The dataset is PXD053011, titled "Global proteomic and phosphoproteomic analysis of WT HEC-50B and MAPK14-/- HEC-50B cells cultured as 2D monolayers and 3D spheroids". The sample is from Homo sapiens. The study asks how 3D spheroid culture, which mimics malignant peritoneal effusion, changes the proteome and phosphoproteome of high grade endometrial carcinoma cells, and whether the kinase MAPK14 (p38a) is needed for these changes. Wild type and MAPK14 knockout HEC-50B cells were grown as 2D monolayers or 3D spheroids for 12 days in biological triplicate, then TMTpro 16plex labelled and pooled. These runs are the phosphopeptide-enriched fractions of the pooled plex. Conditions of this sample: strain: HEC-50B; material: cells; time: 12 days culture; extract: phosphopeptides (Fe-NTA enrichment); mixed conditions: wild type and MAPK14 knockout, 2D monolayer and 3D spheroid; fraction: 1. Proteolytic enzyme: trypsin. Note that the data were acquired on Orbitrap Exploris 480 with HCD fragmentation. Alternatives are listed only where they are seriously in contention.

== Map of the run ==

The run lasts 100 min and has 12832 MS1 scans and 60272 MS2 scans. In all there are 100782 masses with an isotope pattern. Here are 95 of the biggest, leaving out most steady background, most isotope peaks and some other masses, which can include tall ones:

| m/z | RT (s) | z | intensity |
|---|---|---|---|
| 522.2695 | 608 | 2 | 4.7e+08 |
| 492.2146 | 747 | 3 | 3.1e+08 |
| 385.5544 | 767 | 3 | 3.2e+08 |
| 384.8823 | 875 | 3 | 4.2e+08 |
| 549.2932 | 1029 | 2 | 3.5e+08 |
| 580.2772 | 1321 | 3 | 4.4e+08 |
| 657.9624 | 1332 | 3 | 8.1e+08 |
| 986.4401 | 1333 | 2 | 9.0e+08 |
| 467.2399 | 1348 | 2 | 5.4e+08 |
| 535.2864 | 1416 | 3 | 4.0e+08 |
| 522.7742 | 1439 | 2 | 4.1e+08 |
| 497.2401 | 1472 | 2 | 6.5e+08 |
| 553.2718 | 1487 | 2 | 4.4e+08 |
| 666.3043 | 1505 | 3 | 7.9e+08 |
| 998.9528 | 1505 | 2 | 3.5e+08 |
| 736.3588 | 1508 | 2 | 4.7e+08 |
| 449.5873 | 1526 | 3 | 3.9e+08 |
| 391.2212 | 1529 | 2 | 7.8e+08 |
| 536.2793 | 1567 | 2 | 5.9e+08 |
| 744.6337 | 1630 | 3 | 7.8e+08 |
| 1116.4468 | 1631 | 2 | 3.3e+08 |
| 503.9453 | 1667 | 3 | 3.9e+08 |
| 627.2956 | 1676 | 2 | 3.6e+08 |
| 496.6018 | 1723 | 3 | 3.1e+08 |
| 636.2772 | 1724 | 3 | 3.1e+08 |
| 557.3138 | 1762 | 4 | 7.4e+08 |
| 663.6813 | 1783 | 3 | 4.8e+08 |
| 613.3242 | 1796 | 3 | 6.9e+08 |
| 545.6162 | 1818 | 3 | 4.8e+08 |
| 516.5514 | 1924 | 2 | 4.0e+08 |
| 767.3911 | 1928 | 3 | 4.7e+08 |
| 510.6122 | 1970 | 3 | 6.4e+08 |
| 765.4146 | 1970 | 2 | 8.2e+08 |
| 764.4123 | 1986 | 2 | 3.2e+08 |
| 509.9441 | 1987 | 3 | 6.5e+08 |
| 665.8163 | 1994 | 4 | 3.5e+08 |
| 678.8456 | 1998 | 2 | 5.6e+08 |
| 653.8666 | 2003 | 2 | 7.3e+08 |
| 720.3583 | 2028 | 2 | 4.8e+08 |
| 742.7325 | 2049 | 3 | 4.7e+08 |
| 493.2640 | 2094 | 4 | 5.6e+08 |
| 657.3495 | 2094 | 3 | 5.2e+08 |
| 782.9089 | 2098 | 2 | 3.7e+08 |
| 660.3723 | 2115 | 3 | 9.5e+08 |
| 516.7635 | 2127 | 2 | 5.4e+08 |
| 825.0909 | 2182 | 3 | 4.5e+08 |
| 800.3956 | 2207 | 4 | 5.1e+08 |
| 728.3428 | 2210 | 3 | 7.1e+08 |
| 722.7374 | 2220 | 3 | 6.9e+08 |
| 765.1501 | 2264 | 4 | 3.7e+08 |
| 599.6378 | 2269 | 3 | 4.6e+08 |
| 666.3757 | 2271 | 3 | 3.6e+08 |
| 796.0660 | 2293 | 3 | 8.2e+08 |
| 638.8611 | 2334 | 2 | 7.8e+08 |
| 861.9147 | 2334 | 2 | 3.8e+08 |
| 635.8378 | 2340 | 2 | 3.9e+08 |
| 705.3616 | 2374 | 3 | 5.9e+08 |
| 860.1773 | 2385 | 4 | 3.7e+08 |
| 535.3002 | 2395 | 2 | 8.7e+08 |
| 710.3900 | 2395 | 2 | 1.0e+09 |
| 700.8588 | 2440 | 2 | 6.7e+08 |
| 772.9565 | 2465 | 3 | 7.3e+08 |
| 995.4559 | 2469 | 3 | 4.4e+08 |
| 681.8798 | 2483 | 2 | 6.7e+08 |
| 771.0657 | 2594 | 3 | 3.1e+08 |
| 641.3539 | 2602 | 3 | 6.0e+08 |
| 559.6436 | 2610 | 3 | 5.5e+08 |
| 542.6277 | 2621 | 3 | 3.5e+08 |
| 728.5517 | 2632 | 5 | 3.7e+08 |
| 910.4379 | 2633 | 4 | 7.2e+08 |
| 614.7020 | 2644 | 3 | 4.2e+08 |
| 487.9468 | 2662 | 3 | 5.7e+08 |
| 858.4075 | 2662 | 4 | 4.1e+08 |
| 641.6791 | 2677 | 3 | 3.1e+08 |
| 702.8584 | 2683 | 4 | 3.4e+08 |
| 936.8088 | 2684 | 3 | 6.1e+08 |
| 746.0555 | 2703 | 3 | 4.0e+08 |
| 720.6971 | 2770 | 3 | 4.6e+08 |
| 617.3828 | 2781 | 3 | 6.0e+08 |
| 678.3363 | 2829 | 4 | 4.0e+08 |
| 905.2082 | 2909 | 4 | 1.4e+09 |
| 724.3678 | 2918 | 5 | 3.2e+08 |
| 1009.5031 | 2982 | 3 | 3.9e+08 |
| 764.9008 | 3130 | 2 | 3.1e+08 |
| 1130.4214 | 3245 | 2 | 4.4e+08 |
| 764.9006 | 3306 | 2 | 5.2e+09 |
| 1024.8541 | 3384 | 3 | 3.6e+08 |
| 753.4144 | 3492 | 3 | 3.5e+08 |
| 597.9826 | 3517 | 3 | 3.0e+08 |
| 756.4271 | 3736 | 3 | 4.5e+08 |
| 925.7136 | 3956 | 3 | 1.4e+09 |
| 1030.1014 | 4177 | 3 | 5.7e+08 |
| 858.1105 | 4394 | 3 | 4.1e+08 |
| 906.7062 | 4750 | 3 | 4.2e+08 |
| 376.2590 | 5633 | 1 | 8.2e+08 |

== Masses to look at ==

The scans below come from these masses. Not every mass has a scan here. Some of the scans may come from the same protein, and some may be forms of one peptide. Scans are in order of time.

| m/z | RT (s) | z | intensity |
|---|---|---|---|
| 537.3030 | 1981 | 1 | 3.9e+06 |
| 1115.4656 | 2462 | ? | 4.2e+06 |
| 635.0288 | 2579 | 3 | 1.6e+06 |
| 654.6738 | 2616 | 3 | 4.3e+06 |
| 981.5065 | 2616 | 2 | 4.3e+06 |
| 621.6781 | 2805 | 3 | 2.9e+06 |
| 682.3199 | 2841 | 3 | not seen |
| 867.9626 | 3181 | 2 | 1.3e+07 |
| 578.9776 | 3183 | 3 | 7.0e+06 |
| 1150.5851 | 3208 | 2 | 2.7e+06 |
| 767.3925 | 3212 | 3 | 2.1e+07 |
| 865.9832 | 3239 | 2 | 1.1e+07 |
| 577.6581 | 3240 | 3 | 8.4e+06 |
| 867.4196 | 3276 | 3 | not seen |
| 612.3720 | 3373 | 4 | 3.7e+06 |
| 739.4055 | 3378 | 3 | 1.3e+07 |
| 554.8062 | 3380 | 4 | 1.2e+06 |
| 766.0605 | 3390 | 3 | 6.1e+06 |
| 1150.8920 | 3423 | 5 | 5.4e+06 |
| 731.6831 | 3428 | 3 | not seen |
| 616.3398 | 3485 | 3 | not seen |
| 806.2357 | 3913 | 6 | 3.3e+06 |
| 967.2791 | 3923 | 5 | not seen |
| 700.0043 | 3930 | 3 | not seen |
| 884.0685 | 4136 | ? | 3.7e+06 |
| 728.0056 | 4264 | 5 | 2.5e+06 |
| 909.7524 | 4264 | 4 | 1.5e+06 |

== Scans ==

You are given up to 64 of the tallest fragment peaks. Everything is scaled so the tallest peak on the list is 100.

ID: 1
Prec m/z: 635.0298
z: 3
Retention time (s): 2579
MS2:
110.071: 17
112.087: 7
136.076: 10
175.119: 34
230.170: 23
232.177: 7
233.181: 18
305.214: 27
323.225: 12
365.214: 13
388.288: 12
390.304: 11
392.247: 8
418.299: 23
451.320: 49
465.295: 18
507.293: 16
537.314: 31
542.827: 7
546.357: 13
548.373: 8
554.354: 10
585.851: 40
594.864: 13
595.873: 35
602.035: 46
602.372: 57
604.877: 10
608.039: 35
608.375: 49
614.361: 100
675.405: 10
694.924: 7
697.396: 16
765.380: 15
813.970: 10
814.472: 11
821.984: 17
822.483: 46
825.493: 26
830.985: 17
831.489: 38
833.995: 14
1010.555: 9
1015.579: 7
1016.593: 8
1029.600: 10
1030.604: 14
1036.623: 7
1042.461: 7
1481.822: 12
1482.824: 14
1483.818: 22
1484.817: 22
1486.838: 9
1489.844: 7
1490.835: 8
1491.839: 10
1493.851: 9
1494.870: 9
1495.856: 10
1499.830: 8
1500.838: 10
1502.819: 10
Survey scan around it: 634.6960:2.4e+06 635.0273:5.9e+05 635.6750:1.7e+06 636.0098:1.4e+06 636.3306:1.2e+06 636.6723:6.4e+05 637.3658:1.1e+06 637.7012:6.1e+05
Peptide call: (tmtpro)-IQK(tmtpro)ET(ph)PTLQR picked at isotope +1
Match confidence: 85%
Protein: Patatin-like phospholipase domain-containing protein 6 (PNPLA6, Q8IY17)
Explained peaks: 112.087 is imm. R-NH3 | 175.119 is y1 | 305.214 is intact tag | 390.304 is a1 | 418.299 is b1 | 546.357 is b2 | 554.354 is b4²⁺ | 595.873 is b5-H3PO4²⁺ | 602.035 is p-H3PO4³⁺ | 602.372 is p-H3PO4³⁺ M+1 | 614.361 is y5 | 694.924 is b7-H3PO4²⁺ | 697.396 is y6-H3PO4

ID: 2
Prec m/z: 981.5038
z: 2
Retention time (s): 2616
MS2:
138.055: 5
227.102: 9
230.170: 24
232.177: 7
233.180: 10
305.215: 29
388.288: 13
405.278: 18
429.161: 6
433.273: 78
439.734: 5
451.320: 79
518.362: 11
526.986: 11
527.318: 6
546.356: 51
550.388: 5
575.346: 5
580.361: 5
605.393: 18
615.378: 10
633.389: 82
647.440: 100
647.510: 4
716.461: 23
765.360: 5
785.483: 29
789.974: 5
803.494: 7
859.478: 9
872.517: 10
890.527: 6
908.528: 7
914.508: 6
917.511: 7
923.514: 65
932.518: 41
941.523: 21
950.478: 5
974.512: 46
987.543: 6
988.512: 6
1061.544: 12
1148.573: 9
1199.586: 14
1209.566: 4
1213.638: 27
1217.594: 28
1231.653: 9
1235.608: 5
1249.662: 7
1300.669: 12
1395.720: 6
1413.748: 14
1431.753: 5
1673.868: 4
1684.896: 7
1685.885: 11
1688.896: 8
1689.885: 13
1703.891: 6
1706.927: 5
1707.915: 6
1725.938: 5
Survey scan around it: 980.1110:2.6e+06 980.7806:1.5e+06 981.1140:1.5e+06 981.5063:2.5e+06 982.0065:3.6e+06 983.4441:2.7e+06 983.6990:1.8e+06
Peptide call: (tmtpro)-QLSPEDSSS(ph)PVK(tmtpro)
Match confidence: 99%
Protein: Structure-specific endonuclease subunit EME1 (EME1, Q96AY2)
Explained peaks: 227.102 is int(PE) | 305.215 is intact tag | 405.278 is a1 | 429.161 is int(SPED) | 433.273 is b1 | 451.320 is y1 | 518.362 is a2 | 546.356 is b2 | 550.388 is y2 | 605.393 is a3 | 615.378 is b3-H2O | 633.389 is b3 | 647.440 is y3 | 716.461 is y4-H3PO4 | 803.494 is y5-H3PO4 | 859.478 is b5 | 890.527 is y6-H3PO4 | 932.518 is p-H3PO4²⁺ | 974.512 is b6 | 1061.544 is b7 | 1148.573 is b8 | 1217.594 is b9-H3PO4 | 1231.653 is y9-H3PO4 | 1431.753 is y11-H3PO4

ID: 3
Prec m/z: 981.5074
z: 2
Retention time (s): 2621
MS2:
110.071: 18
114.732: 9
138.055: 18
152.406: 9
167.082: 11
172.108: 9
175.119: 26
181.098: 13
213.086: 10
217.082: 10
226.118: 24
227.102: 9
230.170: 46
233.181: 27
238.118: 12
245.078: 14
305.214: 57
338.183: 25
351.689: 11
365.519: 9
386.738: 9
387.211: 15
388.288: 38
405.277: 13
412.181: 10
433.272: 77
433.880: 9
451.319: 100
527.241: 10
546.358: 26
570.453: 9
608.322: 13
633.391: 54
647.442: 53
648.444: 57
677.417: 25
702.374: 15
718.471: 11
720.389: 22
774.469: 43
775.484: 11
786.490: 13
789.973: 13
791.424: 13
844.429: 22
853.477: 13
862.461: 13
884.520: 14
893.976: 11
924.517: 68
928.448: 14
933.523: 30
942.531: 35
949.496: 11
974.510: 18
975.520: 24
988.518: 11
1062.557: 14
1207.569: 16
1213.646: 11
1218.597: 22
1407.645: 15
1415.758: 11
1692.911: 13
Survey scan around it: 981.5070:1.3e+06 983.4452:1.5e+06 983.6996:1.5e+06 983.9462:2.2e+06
The same precursor as scan 2 and at about the same time. Shared peaks include scan 2's b1, b2, b3, b6, y1 and y3.
Peptide call: (tmtpro)-QLSPEDSSS(ph)PVK(tmtpro)
Match confidence: 75%
Competing matches: (tmtpro)-QLSPEDS(ph)SSPVK(tmtpro) - 15%; (tmtpro)-QLSPEDSS(ph)SPVK(tmtpro) - 10%
Protein: Structure-specific endonuclease subunit EME1 (EME1, Q96AY2)
Explained peaks (best match): 305.214 is intact tag | 405.277 is a1 | 433.272 is b1 | 451.319 is y1 | 546.358 is b2 | 633.391 is b3 | 647.442 is y3 | 974.510 is b6 | 988.518 is y6

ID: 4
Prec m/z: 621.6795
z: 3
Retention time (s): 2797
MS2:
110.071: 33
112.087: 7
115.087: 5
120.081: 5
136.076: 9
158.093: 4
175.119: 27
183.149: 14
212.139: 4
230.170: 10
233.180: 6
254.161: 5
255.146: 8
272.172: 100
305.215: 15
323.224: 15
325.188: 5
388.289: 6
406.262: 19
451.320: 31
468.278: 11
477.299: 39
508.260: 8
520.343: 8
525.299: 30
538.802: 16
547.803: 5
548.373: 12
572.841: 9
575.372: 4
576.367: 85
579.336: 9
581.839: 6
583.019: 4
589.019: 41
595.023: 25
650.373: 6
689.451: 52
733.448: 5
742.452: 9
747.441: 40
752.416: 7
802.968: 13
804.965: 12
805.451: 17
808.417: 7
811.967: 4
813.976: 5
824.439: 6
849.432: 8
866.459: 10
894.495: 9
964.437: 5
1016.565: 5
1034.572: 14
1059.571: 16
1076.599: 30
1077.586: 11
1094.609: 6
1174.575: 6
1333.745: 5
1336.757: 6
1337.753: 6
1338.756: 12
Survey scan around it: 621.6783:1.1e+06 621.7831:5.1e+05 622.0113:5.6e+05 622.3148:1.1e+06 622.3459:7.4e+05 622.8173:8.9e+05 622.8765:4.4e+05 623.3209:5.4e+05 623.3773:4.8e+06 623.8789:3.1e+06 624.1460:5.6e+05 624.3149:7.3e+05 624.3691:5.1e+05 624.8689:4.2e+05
Peptide call: (tmtpro)-TAVIPINGSPRT(ph)PR
Match confidence: 90%
Competing matches: (tmtpro)-TAVIPINGS(ph)PRTPR - 10%
Protein: Retinoblastoma-associated protein (RB1, P06400)
Explained peaks (best match): 112.087 is imm. R-NH3 | 158.093 is y1-NH3 | 175.119 is y1 | 254.161 is y2-H2O | 255.146 is y2-NH3 | 272.172 is y2 | 305.215 is intact tag | 325.188 is int(PIN) | 406.262 is b1 | 477.299 is b2 | 538.802 is y10-H3PO4²⁺ | 548.373 is a3 | 576.367 is b3 | 589.019 is p-H3PO4³⁺ | 689.451 is b4 | 747.441 is b12-H3PO4²⁺ | 752.416 is y7-H3PO4 | 866.459 is y8-H3PO4 | 964.437 is y8 | 1076.599 is y10-H3PO4 | 1174.575 is y10

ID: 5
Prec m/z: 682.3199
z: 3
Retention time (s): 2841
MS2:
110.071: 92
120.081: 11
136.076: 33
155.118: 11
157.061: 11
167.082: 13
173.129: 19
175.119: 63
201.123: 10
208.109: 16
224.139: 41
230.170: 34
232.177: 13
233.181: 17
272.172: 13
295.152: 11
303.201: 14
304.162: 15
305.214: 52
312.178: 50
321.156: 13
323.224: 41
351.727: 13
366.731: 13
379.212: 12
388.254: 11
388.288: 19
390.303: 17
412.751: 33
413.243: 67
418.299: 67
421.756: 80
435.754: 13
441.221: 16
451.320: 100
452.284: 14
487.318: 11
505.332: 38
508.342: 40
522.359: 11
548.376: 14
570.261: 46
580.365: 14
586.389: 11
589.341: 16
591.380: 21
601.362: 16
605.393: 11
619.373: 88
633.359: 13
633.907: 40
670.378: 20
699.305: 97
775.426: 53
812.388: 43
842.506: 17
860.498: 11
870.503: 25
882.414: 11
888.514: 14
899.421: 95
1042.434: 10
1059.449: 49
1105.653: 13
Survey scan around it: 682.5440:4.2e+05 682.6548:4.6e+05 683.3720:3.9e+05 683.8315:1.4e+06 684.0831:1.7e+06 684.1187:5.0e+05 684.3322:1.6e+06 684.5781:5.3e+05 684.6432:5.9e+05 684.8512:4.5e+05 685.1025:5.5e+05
Peptide call: (tmtpro)-LSNSS(ph)LC(cam)SIEEEHR
Match confidence: 50%
Competing matches: (tmtpro)-LSNS(ph)SLC(cam)SIEEEHR - 40%
Protein: Ral GTPase-activating protein subunit alpha-2 (RALGAPA2, Q2PPJ7)
Explained peaks (best match): 110.071 is imm. H | 173.129 is int(SI-CO) | 175.119 is y1 | 201.123 is int(SI) | 295.152 is y2-NH3 | 305.214 is intact tag | 312.178 is y2 | 390.303 is a1 | 418.299 is b1 | 441.221 is y3 | 487.318 is b2-H2O | 505.332 is b2 | 570.261 is y4 | 591.380 is a3 | 601.362 is b3-H2O | 619.373 is b3 | 699.305 is y5 | 775.426 is b5-H3PO4 | 812.388 is y6 | 888.514 is b6-H3PO4 | 899.421 is y7 | 1042.434 is y8-NH3 | 1059.449 is y8

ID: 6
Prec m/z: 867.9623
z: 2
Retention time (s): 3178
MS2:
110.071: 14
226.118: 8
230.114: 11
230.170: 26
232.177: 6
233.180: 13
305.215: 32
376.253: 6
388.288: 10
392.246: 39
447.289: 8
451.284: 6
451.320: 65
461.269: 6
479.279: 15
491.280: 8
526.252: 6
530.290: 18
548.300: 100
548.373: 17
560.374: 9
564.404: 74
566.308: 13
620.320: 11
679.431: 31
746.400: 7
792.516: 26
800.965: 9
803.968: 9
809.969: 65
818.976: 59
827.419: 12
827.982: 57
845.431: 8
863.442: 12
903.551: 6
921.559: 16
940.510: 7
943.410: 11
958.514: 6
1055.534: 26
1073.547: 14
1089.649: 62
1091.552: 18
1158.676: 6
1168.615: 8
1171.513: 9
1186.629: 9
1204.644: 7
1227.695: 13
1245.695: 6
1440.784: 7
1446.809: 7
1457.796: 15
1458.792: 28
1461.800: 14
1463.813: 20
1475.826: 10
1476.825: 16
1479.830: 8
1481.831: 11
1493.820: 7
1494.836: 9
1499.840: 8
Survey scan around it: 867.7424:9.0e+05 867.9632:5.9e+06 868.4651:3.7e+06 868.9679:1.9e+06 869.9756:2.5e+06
Peptide call: (tmtpro)-SSS(ph)PAELDLK(tmtpro)
Match confidence: 99%
Protein: Ral GTPase-activating protein subunit alpha-2 (RALGAPA2, Q2PPJ7)
Explained peaks: 305.215 is intact tag | 392.246 is b1 | 451.284 is a2 | 451.320 is y1 | 461.269 is b2-H2O | 479.279 is b2 | 526.252 is int(PAELD) | 548.300 is b3-H3PO4 | 564.404 is y2 | 679.431 is y3 | 792.516 is y4 | 818.976 is p-H3PO4²⁺ | 845.431 is b6-H3PO4 | 903.551 is y5-H2O | 921.559 is y5 | 943.410 is b6 | 958.514 is b7-H3PO4 | 1073.547 is b8-H3PO4 | 1089.649 is y7 | 1158.676 is y8-H3PO4 | 1171.513 is b8 | 1186.629 is b9-H3PO4 | 1245.695 is y9-H3PO4

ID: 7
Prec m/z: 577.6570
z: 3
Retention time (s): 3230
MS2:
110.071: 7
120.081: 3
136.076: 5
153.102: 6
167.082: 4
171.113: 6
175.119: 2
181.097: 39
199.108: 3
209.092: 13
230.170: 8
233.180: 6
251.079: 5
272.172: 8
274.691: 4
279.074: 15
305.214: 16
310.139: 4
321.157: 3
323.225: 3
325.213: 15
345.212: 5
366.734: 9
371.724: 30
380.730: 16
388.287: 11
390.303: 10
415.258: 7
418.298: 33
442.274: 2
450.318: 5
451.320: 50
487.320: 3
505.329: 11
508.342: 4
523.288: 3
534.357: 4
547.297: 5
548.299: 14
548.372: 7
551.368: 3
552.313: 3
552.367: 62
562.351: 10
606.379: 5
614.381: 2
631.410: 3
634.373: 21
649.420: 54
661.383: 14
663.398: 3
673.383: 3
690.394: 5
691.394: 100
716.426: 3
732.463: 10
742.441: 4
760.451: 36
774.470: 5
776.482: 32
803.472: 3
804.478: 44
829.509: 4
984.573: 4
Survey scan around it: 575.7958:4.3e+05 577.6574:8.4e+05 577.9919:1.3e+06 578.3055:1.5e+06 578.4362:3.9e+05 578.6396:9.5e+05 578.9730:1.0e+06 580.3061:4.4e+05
Peptide call: (tmtpro)-ISEGLPT(ph)PTK(tmtpro)
Match confidence: 99%
Protein: Retinoblastoma-associated protein (RB1, P06400)
Explained peaks: 171.113 is int(GL) | 181.097 is int(PT-H2O) | 199.108 is int(PT) | 251.079 is int(PT(ph)-CO) | 279.074 is int(PT(ph)) | 305.214 is intact tag | 325.213 is y3²⁺ | 366.734 is y4-H3PO4²⁺ | 390.303 is a1 | 415.258 is y5-H3PO4²⁺ | 418.298 is b1 | 451.320 is y1 | 487.320 is b2-H2O | 505.329 is b2 | 534.357 is y2-H2O | 552.367 is y2 | 606.379 is a3 | 631.410 is y3-H2O | 634.373 is b3 | 649.420 is y3 | 663.398 is a4 | 673.383 is b4-H2O | 691.394 is b4 | 732.463 is y4-H3PO4 | 776.482 is a5 | 804.478 is b5 | 829.509 is y5-H3PO4 | 984.573 is b7-H3PO4

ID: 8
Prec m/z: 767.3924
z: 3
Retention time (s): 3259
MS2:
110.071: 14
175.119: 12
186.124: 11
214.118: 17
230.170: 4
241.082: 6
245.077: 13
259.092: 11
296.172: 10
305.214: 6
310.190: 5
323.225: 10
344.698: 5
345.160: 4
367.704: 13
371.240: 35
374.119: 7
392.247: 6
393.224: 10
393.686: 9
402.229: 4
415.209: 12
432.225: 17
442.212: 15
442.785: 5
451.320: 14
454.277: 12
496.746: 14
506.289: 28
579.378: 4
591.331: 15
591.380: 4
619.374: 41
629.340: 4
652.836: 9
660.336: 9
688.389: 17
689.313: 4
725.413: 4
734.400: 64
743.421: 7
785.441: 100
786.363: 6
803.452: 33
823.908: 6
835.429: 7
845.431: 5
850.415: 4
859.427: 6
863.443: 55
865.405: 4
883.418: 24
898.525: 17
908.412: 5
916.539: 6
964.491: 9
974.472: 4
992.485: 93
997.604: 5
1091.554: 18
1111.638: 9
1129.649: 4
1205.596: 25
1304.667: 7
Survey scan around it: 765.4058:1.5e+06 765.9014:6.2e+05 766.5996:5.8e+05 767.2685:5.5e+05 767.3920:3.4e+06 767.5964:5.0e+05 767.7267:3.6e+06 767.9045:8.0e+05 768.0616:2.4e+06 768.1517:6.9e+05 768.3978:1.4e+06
Peptide call: (tmtpro)-SNLDEEVNVIPPHT(ph)PVR
Match confidence: 99%
Protein: Retinoblastoma-associated protein (RB1, P06400)
Explained peaks: 110.071 is imm. H | 175.119 is y1 | 186.124 is y3²⁺ | 214.118 is int(VN) | 241.082 is int(EE-H2O) | 245.077 is int(DE) | 259.092 is int(EE) | 296.172 is y5-H3PO4²⁺ | 305.214 is intact tag | 344.698 is y6-H3PO4²⁺ | 345.160 is y5²⁺ | 371.240 is y3 | 374.119 is int(DEE) | 392.247 is b1 | 393.224 is y7-H3PO4²⁺ | 393.686 is y6²⁺ | 442.212 is y7²⁺ | 454.277 is y4-H3PO4 | 506.289 is b2 | 591.331 is y5-H3PO4 | 591.380 is a3 | 619.374 is b3 | 688.389 is y6-H3PO4 | 689.313 is y5 | 734.400 is b4 | 785.441 is y7-H3PO4 | 786.363 is y6 | 845.431 is b5-H2O | 863.443 is b5 | 865.405 is y7-H2O | 883.418 is y7 | 898.525 is y8-H3PO4 | 964.491 is a6 | 974.472 is b6-H2O | 992.485 is b6 | 1091.554 is b7 | 1111.638 is y10-H3PO4 | 1205.596 is b8 | 1304.667 is b9

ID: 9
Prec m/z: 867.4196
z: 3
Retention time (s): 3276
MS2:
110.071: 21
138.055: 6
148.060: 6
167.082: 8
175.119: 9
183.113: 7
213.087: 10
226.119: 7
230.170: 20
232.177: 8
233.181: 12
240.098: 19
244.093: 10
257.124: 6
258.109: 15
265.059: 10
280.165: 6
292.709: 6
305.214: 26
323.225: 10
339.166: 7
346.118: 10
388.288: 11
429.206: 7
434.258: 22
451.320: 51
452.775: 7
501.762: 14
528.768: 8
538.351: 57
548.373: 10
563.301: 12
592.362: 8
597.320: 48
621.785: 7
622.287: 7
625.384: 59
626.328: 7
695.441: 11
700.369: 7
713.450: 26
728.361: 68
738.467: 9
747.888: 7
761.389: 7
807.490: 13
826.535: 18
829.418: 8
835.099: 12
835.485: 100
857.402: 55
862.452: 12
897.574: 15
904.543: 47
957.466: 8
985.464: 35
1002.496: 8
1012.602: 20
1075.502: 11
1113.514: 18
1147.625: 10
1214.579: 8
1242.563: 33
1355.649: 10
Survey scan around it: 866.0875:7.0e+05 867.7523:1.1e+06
Peptide call: (tmtpro)-EYMEQQEINEPS(ph)LSSK(tmtpro)
Match confidence: 99%
Protein: MARVEL domain-containing protein 2 (MARVELD2, Q8N4S9)
Explained peaks: 240.098 is int(EQ-H2O) | 244.093 is int(NE) | 257.124 is int(QQ) | 258.109 is int(EQ) | 265.059 is int(PS(ph)) | 305.214 is intact tag | 434.258 is b1 | 451.320 is y1 | 452.775 is y6-H3PO4²⁺ | 501.762 is y6²⁺ | 538.351 is y2 | 597.320 is b2 | 625.384 is y3 | 700.369 is a3 | 728.361 is b3 | 738.467 is y4 | 807.490 is y5-H3PO4 | 857.402 is b4 | 904.543 is y6-H3PO4 | 957.466 is a5 | 985.464 is b5 | 1113.514 is b6 | 1147.625 is y8-H3PO4 | 1242.563 is b7 | 1355.649 is b8

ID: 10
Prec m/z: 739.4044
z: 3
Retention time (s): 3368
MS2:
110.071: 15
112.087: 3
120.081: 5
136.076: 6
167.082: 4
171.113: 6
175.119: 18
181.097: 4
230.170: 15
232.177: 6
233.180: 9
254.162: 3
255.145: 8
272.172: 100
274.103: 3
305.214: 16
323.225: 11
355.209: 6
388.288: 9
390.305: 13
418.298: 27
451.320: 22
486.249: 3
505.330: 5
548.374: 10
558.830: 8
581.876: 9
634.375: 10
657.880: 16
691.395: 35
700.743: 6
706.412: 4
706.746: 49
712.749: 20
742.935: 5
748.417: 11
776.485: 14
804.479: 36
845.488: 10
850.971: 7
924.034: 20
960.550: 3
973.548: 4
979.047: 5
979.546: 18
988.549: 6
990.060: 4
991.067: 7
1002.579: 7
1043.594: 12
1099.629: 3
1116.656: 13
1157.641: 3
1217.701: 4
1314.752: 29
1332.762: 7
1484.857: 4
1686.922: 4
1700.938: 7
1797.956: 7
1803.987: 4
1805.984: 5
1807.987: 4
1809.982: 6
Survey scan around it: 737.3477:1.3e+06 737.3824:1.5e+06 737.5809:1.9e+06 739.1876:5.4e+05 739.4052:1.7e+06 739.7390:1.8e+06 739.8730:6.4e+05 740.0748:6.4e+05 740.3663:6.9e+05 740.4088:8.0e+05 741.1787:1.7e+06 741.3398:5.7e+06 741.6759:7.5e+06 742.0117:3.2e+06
Against scan 7, the neutral mass is about 485.24 Da heavier. Shared peaks include scan 7's b1, b2, b3, b4 and b5.
Peptide call: (tmtpro)-ISEGLPTPTK(tmtpro)MT(ph)PR
Match confidence: 99%
Protein: Retinoblastoma-associated protein (RB1, P06400)
Explained peaks: 112.087 is imm. R-NH3 | 171.113 is int(GL) | 175.119 is y1 | 254.162 is y2-H2O | 255.145 is y2-NH3 | 272.172 is y2 | 274.103 is int(SEG) | 305.214 is intact tag | 355.209 is y3-H3PO4 | 390.305 is a1 | 418.298 is b1 | 486.249 is y4-H3PO4 | 505.330 is b2 | 558.830 is y7-H3PO4²⁺ | 634.375 is b3 | 657.880 is y9-H3PO4²⁺ | 691.395 is b4 | 706.746 is p-H3PO4³⁺ | 742.935 is y11-H3PO4²⁺ | 776.485 is a5 | 804.479 is b5 | 850.971 is y13-H3PO4²⁺ | 924.034 is b12-H3PO4²⁺ | 960.550 is int(PTPTK(tmtpro)M) | 1002.579 is b7 | 1099.629 is b8 | 1116.656 is y7-H3PO4 | 1217.701 is y8-H3PO4 | 1314.752 is y9-H3PO4 | 1484.857 is y11-H3PO4 | 1700.938 is y13-H3PO4

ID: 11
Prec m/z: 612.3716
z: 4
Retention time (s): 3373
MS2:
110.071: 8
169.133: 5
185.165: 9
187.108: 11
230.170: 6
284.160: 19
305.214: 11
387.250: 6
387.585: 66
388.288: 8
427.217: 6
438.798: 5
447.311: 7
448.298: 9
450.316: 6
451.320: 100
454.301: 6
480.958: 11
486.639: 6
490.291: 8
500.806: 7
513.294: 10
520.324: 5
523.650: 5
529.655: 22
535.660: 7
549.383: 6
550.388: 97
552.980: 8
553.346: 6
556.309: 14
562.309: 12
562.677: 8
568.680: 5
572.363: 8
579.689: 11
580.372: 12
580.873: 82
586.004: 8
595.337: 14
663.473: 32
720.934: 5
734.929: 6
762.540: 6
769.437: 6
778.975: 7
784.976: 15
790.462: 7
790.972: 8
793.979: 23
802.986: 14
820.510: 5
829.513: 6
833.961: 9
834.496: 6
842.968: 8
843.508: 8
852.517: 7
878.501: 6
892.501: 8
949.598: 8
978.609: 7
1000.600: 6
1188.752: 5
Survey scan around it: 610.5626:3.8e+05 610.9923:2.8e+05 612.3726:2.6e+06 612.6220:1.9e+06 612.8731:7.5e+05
Peptide call: (tmtpro)-RK(tmtpro)PST(ph)PLSEVIVK(tmtpro)
Match confidence: 80%
Competing matches: (tmtpro)-RK(tmtpro)PS(ph)TPLSEVIVK(tmtpro) - 20%
Protein: DNA topoisomerase 2-binding protein 1 (TOPBP1, Q92547)
Explained peaks (best match): 305.214 is intact tag | 427.217 is int(PLSE) | 438.798 is b2-NH3²⁺ | 447.311 is b2²⁺ | 451.320 is y1 | 490.291 is b7³⁺ | 550.388 is y2 | 562.309 is b9³⁺ | 580.873 is b5-H3PO4²⁺ | 595.337 is b10³⁺ | 663.473 is y3 | 734.929 is b7²⁺ | 762.540 is y4 | 769.437 is b8-H2O²⁺ | 793.979 is b9-H3PO4²⁺ | 833.961 is b9-H2O²⁺ | 842.968 is b9²⁺ | 843.508 is b10-H3PO4²⁺ | 892.501 is b10²⁺ | 949.598 is b12-H3PO4²⁺ | 978.609 is y6 | 1188.752 is y8

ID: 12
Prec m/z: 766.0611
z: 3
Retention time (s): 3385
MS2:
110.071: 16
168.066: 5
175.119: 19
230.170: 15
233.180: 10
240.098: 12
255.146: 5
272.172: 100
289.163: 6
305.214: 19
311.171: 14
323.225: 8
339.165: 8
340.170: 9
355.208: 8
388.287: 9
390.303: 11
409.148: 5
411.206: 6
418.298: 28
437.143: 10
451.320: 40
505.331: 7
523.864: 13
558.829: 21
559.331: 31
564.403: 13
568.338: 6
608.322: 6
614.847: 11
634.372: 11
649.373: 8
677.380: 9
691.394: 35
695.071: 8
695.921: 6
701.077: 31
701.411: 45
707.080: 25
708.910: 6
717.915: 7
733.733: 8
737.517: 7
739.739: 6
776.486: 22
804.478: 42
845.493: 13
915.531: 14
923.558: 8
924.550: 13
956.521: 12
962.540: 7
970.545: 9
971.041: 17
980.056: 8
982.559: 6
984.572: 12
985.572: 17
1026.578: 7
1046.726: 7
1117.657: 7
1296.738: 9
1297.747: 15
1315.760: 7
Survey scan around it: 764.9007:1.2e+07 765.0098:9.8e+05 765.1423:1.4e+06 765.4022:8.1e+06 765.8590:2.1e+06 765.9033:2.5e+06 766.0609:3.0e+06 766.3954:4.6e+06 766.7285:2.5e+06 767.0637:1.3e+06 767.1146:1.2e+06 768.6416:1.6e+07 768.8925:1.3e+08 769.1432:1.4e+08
Against scan 10, this peptide measures about 79.97 Da heavier. Recurring here: scan 10's b1, b2, b3, b4, b5, y1 and y2.
Peptide call: (tmtpro)-ISEGLPT(ph)PTK(tmtpro)MT(ph)PR
Match confidence: 90%
Protein: Retinoblastoma-associated protein (RB1, P06400)
Explained peaks: 175.119 is y1 | 255.146 is y2-NH3 | 272.172 is y2 | 305.214 is intact tag | 355.208 is y3-H3PO4 | 390.303 is a1 | 418.298 is b1 | 505.331 is b2 | 558.829 is y7-H3PO4²⁺ | 634.372 is b3 | 691.394 is b4 | 776.486 is a5 | 804.478 is b5 | 984.572 is b7-H3PO4

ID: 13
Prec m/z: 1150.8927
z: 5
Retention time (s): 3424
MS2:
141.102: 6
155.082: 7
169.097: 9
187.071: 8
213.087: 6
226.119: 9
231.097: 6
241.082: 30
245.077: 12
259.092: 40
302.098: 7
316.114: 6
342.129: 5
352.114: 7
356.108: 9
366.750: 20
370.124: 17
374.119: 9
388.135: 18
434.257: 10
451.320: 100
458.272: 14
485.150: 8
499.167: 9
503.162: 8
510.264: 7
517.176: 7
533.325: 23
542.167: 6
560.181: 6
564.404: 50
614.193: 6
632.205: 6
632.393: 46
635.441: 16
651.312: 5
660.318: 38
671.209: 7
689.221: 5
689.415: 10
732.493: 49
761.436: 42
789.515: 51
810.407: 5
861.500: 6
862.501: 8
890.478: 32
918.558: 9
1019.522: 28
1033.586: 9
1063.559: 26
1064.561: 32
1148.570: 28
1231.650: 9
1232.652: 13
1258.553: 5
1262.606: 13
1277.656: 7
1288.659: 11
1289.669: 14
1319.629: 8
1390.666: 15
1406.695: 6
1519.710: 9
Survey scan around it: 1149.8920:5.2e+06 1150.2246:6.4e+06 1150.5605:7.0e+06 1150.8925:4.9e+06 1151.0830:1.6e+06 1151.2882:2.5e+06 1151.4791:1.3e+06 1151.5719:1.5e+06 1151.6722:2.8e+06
Peptide call: unidentified

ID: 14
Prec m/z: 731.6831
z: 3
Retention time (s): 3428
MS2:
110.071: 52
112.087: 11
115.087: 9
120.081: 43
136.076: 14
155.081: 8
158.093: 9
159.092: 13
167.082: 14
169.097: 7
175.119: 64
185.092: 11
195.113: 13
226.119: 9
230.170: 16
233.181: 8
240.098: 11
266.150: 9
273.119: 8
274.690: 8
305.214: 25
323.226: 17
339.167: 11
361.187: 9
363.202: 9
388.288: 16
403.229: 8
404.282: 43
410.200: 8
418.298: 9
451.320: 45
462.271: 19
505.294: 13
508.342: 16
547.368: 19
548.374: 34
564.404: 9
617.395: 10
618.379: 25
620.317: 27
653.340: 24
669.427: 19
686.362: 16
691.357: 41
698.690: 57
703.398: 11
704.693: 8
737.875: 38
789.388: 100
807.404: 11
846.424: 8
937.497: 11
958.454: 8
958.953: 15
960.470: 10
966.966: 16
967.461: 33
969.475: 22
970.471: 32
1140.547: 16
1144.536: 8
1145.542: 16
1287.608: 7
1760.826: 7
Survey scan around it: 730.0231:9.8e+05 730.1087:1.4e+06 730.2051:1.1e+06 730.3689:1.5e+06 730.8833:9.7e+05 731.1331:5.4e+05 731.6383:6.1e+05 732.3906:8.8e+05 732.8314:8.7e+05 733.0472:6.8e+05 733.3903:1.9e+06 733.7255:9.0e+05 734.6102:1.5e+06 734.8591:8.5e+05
Peptide call: (tmtpro)-EADAVFPRDPYGS(ph)LDR picked at isotope +1
Match confidence: 80%
Protein: MARVEL domain-containing protein 2 (MARVELD2, Q8N4S9), if the peptide is right
Explained peaks: 112.087 is imm. R-NH3 | 120.081 is imm. F | 136.076 is imm. Y | 158.093 is y1-NH3 | 175.119 is y1 | 273.119 is y2-NH3 | 305.214 is intact tag | 403.229 is y3 | 505.294 is b2 | 620.317 is b3 | 653.340 is b9²⁺ | 691.357 is b4 | 698.690 is p-H3PO4³⁺ | 737.875 is y13-H3PO4²⁺ | 789.388 is y7-H3PO4 | 846.424 is b13-H3PO4²⁺ | 937.497 is b6 | 960.470 is b15-H3PO4²⁺

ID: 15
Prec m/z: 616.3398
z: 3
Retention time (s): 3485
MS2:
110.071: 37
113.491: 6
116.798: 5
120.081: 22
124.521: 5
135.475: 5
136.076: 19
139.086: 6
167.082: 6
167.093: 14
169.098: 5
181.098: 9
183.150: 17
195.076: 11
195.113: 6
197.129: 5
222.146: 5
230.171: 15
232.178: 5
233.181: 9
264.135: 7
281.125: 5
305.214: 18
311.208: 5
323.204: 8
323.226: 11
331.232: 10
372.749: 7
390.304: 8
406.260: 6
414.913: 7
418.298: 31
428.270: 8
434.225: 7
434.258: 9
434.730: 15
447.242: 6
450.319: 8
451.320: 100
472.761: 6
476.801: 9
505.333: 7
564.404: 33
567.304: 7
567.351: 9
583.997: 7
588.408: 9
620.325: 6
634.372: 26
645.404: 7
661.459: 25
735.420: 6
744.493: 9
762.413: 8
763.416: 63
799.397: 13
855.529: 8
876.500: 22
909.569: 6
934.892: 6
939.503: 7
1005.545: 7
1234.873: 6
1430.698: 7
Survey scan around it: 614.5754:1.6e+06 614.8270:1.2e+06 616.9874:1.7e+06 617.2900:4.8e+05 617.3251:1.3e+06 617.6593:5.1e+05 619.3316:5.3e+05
Peptide call: (tmtpro)-ISEELET(ph)PIK(tmtpro)
Match confidence: 99%
Protein: DNA topoisomerase 2-binding protein 1 (TOPBP1, Q92547)
Explained peaks: 305.214 is intact tag | 331.232 is y3²⁺ | 372.749 is y4-H3PO4²⁺ | 390.304 is a1 | 418.298 is b1 | 451.320 is y1 | 505.333 is b2 | 564.404 is y2 | 634.372 is b3 | 661.459 is y3 | 735.420 is a4 | 744.493 is y4-H3PO4 | 763.416 is b4 | 876.500 is b5 | 1005.545 is b6

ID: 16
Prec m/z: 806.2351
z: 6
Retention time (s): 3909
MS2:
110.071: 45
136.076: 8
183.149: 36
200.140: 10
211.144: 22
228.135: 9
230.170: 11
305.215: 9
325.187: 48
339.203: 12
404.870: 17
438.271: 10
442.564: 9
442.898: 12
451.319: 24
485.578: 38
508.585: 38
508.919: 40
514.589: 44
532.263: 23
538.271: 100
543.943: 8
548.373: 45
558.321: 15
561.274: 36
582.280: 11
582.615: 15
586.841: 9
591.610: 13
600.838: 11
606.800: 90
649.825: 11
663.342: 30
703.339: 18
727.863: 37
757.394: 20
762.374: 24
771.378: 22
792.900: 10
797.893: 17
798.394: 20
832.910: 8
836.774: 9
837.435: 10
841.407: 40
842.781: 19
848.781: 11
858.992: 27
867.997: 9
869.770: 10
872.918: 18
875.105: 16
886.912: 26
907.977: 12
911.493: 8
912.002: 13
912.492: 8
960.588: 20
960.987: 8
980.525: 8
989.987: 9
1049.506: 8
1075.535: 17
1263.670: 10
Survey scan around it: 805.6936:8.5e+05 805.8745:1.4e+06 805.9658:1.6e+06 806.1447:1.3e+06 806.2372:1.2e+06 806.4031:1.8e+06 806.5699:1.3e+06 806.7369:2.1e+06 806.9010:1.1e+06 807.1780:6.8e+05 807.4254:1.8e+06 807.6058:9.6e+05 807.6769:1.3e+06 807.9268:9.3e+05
Peptide call: (tmtpro)-DREGPTDHLESAC(cam)PLNLPLQNNHTAADMYLSPVRS(ph)PK(tmtpro)
Match confidence: 55%
Competing matches: (tmtpro)-DREGPTDHLESAC(cam)PLNLPLQNNHTAADMYLS(ph)PVRSPK(tmtpro) - 20%; (tmtpro)-DREGPTDHLESAC(cam)PLNLPLQNNHTAADMY(ph)LSPVRSPK(tmtpro) - 5%
Protein: Retinoblastoma-associated protein (RB1, P06400)
Explained peaks (best match): 110.071 is imm. H | 136.076 is imm. Y | 183.149 is int(PL-CO) | 200.140 is int(LN-CO) | 211.144 is int(PL) | 228.135 is int(LN) | 305.215 is intact tag | 325.187 is int(PLN) | 339.203 is int(PLQ) | 404.870 is b8³⁺ | 438.271 is int(PLNL) | 442.564 is b9³⁺ | 442.898 is b9³⁺ M+1 | 451.319 is y1 | 485.578 is b10³⁺ | 514.589 is b11³⁺ | 538.271 is b7²⁺ | 548.373 is y2 | 591.610 is b13³⁺ | 606.800 is b8²⁺ | 663.342 is b9²⁺ | 727.863 is b10²⁺ | 762.374 is y17³⁺ | 771.378 is b11²⁺ | 797.893 is b12-H2O²⁺ | 798.394 is b12-H2O²⁺ M+1 | 875.105 is y20³⁺ | 886.912 is b13²⁺ | 911.493 is y14-H3PO4²⁺ | 912.002 is y14-H3PO4²⁺ M+1 | 1075.535 is b7

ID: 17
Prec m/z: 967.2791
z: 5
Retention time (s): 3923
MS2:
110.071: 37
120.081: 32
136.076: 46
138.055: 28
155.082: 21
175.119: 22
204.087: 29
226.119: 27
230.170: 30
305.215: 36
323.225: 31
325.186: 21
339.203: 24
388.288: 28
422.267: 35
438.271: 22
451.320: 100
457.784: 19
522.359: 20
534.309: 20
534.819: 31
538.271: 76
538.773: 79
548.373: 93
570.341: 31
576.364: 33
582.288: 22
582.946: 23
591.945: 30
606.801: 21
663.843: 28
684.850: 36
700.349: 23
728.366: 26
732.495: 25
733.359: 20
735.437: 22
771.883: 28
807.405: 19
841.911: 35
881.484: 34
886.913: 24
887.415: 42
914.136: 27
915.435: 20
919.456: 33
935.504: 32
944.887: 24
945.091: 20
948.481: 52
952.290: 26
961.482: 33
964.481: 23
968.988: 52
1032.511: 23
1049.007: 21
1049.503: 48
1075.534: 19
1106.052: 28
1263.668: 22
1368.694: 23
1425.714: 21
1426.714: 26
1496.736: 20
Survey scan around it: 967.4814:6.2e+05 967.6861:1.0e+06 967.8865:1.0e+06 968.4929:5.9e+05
Peptide call: (tmtpro)-DREGPTDHLESAC(cam)PLNLPLQNNHTAADMYLSPVRS(ph)PK(tmtpro)
Match confidence: 70%
Competing matches: (tmtpro)-DREGPTDHLESAC(cam)PLNLPLQNNHTAADMYLS(ph)PVRSPK(tmtpro) - 10%
Protein: Retinoblastoma-associated protein (RB1, P06400), if the peptide is right
Explained peaks (best match): 110.071 is imm. H | 136.076 is imm. Y | 305.215 is intact tag | 325.186 is int(PLN) | 339.203 is int(PLQ) | 438.271 is int(PLNL) | 451.320 is y1 | 538.271 is b7²⁺ | 538.773 is b7²⁺ M+1 | 548.373 is y2 | 606.801 is b8²⁺ | 807.405 is b19³⁺ | 886.913 is b13²⁺ | 887.415 is b13²⁺ M+1 | 1049.007 is b16²⁺ | 1049.503 is b16²⁺ M+1 | 1075.534 is b7 | 1368.694 is y21²⁺ | 1425.714 is y22²⁺

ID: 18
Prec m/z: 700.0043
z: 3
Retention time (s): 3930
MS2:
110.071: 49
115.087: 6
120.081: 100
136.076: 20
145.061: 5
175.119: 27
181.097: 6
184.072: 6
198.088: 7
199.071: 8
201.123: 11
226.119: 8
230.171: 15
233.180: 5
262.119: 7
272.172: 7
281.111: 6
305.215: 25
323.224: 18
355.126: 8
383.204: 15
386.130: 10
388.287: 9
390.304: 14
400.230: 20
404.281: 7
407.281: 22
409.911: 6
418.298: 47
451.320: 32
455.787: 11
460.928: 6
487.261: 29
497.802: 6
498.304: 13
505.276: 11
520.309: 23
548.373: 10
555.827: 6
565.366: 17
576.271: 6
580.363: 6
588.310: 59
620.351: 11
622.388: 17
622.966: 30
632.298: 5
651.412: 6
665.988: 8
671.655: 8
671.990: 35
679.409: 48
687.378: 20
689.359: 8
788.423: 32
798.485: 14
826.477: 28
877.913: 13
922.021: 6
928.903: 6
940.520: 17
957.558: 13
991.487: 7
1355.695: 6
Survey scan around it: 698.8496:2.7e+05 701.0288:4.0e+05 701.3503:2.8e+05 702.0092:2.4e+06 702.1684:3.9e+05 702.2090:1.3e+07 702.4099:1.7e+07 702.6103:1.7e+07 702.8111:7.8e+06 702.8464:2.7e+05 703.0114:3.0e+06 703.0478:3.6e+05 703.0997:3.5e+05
Peptide call: (tmtpro)-LFGGFNS(ph)SDTVTSPQR picked at isotope +1
Match confidence: 65%
Competing matches: (tmtpro)-LFGGFNSS(ph)DTVTSPQR picked at isotope +1 - 30%
Protein: Proto-oncogene tyrosine-protein kinase Src (SRC, P12931)
Explained peaks (best match): 120.081 is imm. F | 175.119 is y1 | 201.123 is int(TV) | 226.119 is int(PQ) | 262.119 is int(FN) | 305.215 is intact tag | 383.204 is y3-NH3 | 390.304 is a1 | 400.230 is y3 | 418.298 is b1 | 487.261 is y4 | 565.366 is b2 | 588.310 is y5 | 622.388 is b3 | 651.412 is a4 | 679.409 is b4 | 687.378 is y6 | 788.423 is y7 | 798.485 is a5 | 826.477 is b5 | 940.520 is b6

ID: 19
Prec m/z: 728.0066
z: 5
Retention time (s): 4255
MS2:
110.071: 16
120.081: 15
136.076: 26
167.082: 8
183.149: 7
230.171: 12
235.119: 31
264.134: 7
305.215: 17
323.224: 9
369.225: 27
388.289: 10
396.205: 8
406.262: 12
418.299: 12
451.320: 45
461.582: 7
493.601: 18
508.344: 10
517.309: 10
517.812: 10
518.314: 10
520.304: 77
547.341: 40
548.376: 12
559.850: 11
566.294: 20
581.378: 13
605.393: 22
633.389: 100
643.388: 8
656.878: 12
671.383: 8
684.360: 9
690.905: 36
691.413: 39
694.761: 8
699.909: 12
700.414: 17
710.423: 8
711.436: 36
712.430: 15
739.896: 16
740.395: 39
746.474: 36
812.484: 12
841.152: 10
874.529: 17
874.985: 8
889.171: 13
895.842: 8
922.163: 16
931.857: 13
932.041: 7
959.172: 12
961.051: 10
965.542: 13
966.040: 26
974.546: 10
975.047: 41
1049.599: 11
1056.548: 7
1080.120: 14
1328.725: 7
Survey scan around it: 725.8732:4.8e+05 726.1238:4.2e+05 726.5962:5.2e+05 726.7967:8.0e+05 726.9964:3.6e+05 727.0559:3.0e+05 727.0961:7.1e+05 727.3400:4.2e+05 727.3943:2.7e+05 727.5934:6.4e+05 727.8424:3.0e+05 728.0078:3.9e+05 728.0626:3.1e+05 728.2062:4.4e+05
Peptide call: (tmtpro)-TNILQYASTRPPTLSPIPHIPRS(ph)PYK(tmtpro)
Match confidence: 90%
Protein: Retinoblastoma-associated protein (RB1, P06400)
Explained peaks: 110.071 is imm. H | 136.076 is imm. Y | 235.119 is int(PH) | 305.215 is intact tag | 406.262 is b1 | 451.320 is y1 | 493.601 is y9³⁺ | 517.309 is y6-H3PO4²⁺ | 517.812 is y6-H3PO4²⁺ M+1 | 518.314 is y6-H3PO4²⁺ M+2 | 520.304 is b2 | 566.294 is y6²⁺ | 605.393 is a3 | 633.389 is b3 | 690.905 is y9-H3PO4²⁺ | 691.413 is y9-H3PO4²⁺ M+1 | 711.436 is y3 | 739.896 is y9²⁺ | 746.474 is b4 | 874.529 is b5 | 965.542 is b15-H2O²⁺ | 966.040 is b15-NH3²⁺ | 974.546 is b15²⁺

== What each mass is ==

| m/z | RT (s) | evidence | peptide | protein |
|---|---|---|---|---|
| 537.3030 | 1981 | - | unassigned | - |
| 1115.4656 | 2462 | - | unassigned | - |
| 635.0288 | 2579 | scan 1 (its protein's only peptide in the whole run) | (tmtpro)-IQK(tmtpro)ET(ph)PTLQR picked at isotope +1 | PNPLA6 (rests on one peptide) |
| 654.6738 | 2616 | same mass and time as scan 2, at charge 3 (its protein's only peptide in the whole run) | (tmtpro)-QLSPEDSSS(ph)PVK(tmtpro) | EME1 (rests on one peptide) |
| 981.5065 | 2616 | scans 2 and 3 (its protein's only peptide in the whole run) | (tmtpro)-QLSPEDSSS(ph)PVK(tmtpro) | EME1 (rests on one peptide) |
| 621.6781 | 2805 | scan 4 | (tmtpro)-TAVIPINGSPRT(ph)PR (site uncertain) | RB1 |
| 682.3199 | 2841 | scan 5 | (tmtpro)-LSNSS(ph)LC(cam)SIEEEHR (site uncertain) | RALGAPA2 |
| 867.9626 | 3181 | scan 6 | (tmtpro)-SSS(ph)PAELDLK(tmtpro) | RALGAPA2 |
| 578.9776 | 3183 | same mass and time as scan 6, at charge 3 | (tmtpro)-SSS(ph)PAELDLK(tmtpro) | RALGAPA2 |
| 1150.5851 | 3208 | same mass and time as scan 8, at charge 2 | (tmtpro)-SNLDEEVNVIPPHT(ph)PVR | RB1 |
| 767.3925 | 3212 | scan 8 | (tmtpro)-SNLDEEVNVIPPHT(ph)PVR | RB1 |
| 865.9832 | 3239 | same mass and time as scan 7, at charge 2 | (tmtpro)-ISEGLPT(ph)PTK(tmtpro) | RB1 |
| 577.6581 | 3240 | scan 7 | (tmtpro)-ISEGLPT(ph)PTK(tmtpro) | RB1 |
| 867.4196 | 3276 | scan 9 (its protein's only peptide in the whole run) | (tmtpro)-EYMEQQEINEPS(ph)LSSK(tmtpro) | MARVELD2 (rests on one peptide) |
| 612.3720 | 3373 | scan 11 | (tmtpro)-RK(tmtpro)PST(ph)PLSEVIVK(tmtpro) (site uncertain) | TOPBP1 |
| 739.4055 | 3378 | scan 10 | (tmtpro)-ISEGLPTPTK(tmtpro)MT(ph)PR | RB1 |
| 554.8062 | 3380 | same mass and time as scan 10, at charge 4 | (tmtpro)-ISEGLPTPTK(tmtpro)MT(ph)PR | RB1 |
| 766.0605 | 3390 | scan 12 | (tmtpro)-ISEGLPT(ph)PTK(tmtpro)MT(ph)PR | RB1 |
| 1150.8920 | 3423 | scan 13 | unassigned | - |
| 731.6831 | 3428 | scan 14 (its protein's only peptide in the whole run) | (tmtpro)-EADAVFPRDPYGS(ph)LDR picked at isotope +1 (uncertain) | MARVELD2, if the peptide is right (rests on one peptide) |
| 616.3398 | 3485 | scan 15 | (tmtpro)-ISEELET(ph)PIK(tmtpro) | TOPBP1 |
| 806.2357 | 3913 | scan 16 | (tmtpro)-DREGPTDHLESAC(cam)PLNLPLQNNHTAADMYLSPVRS(ph)PK(tmtpro) (site uncertain) | RB1 |
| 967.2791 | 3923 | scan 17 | (tmtpro)-DREGPTDHLESAC(cam)PLNLPLQNNHTAADMYLSPVRS(ph)PK(tmtpro) (uncertain) | RB1, if the peptide is right |
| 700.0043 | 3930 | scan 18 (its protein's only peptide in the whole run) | (tmtpro)-LFGGFNS(ph)SDTVTSPQR picked at isotope +1 (site uncertain) | SRC (rests on one peptide) |
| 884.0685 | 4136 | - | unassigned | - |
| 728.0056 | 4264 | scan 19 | (tmtpro)-TNILQYASTRPPTLSPIPHIPRS(ph)PYK(tmtpro) | RB1 |
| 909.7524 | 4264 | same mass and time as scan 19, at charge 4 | (tmtpro)-TNILQYASTRPPTLSPIPHIPRS(ph)PYK(tmtpro) | RB1 |

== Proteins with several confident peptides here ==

- Scans 4, 7, 8, 10, 12, 16 and 19: 6 peptides of Retinoblastoma-associated protein (RB1, P06400). These scans cover residues 241-254, 360-376, 578-614, 766-791 and 815-828 of its 928 residues. Scan 17 may belong here too.
- Scans 5 and 6: 2 peptides of Ral GTPase-activating protein subunit alpha-2 (RALGAPA2, Q2PPJ7). These scans cover residues 372-385 and 819-828 of its 1873 residues.
- Scans 11 and 15: 2 peptides of DNA topoisomerase 2-binding protein 1 (TOPBP1, Q92547). These scans cover residues 857-869 and 1215-1224 of its 1522 residues.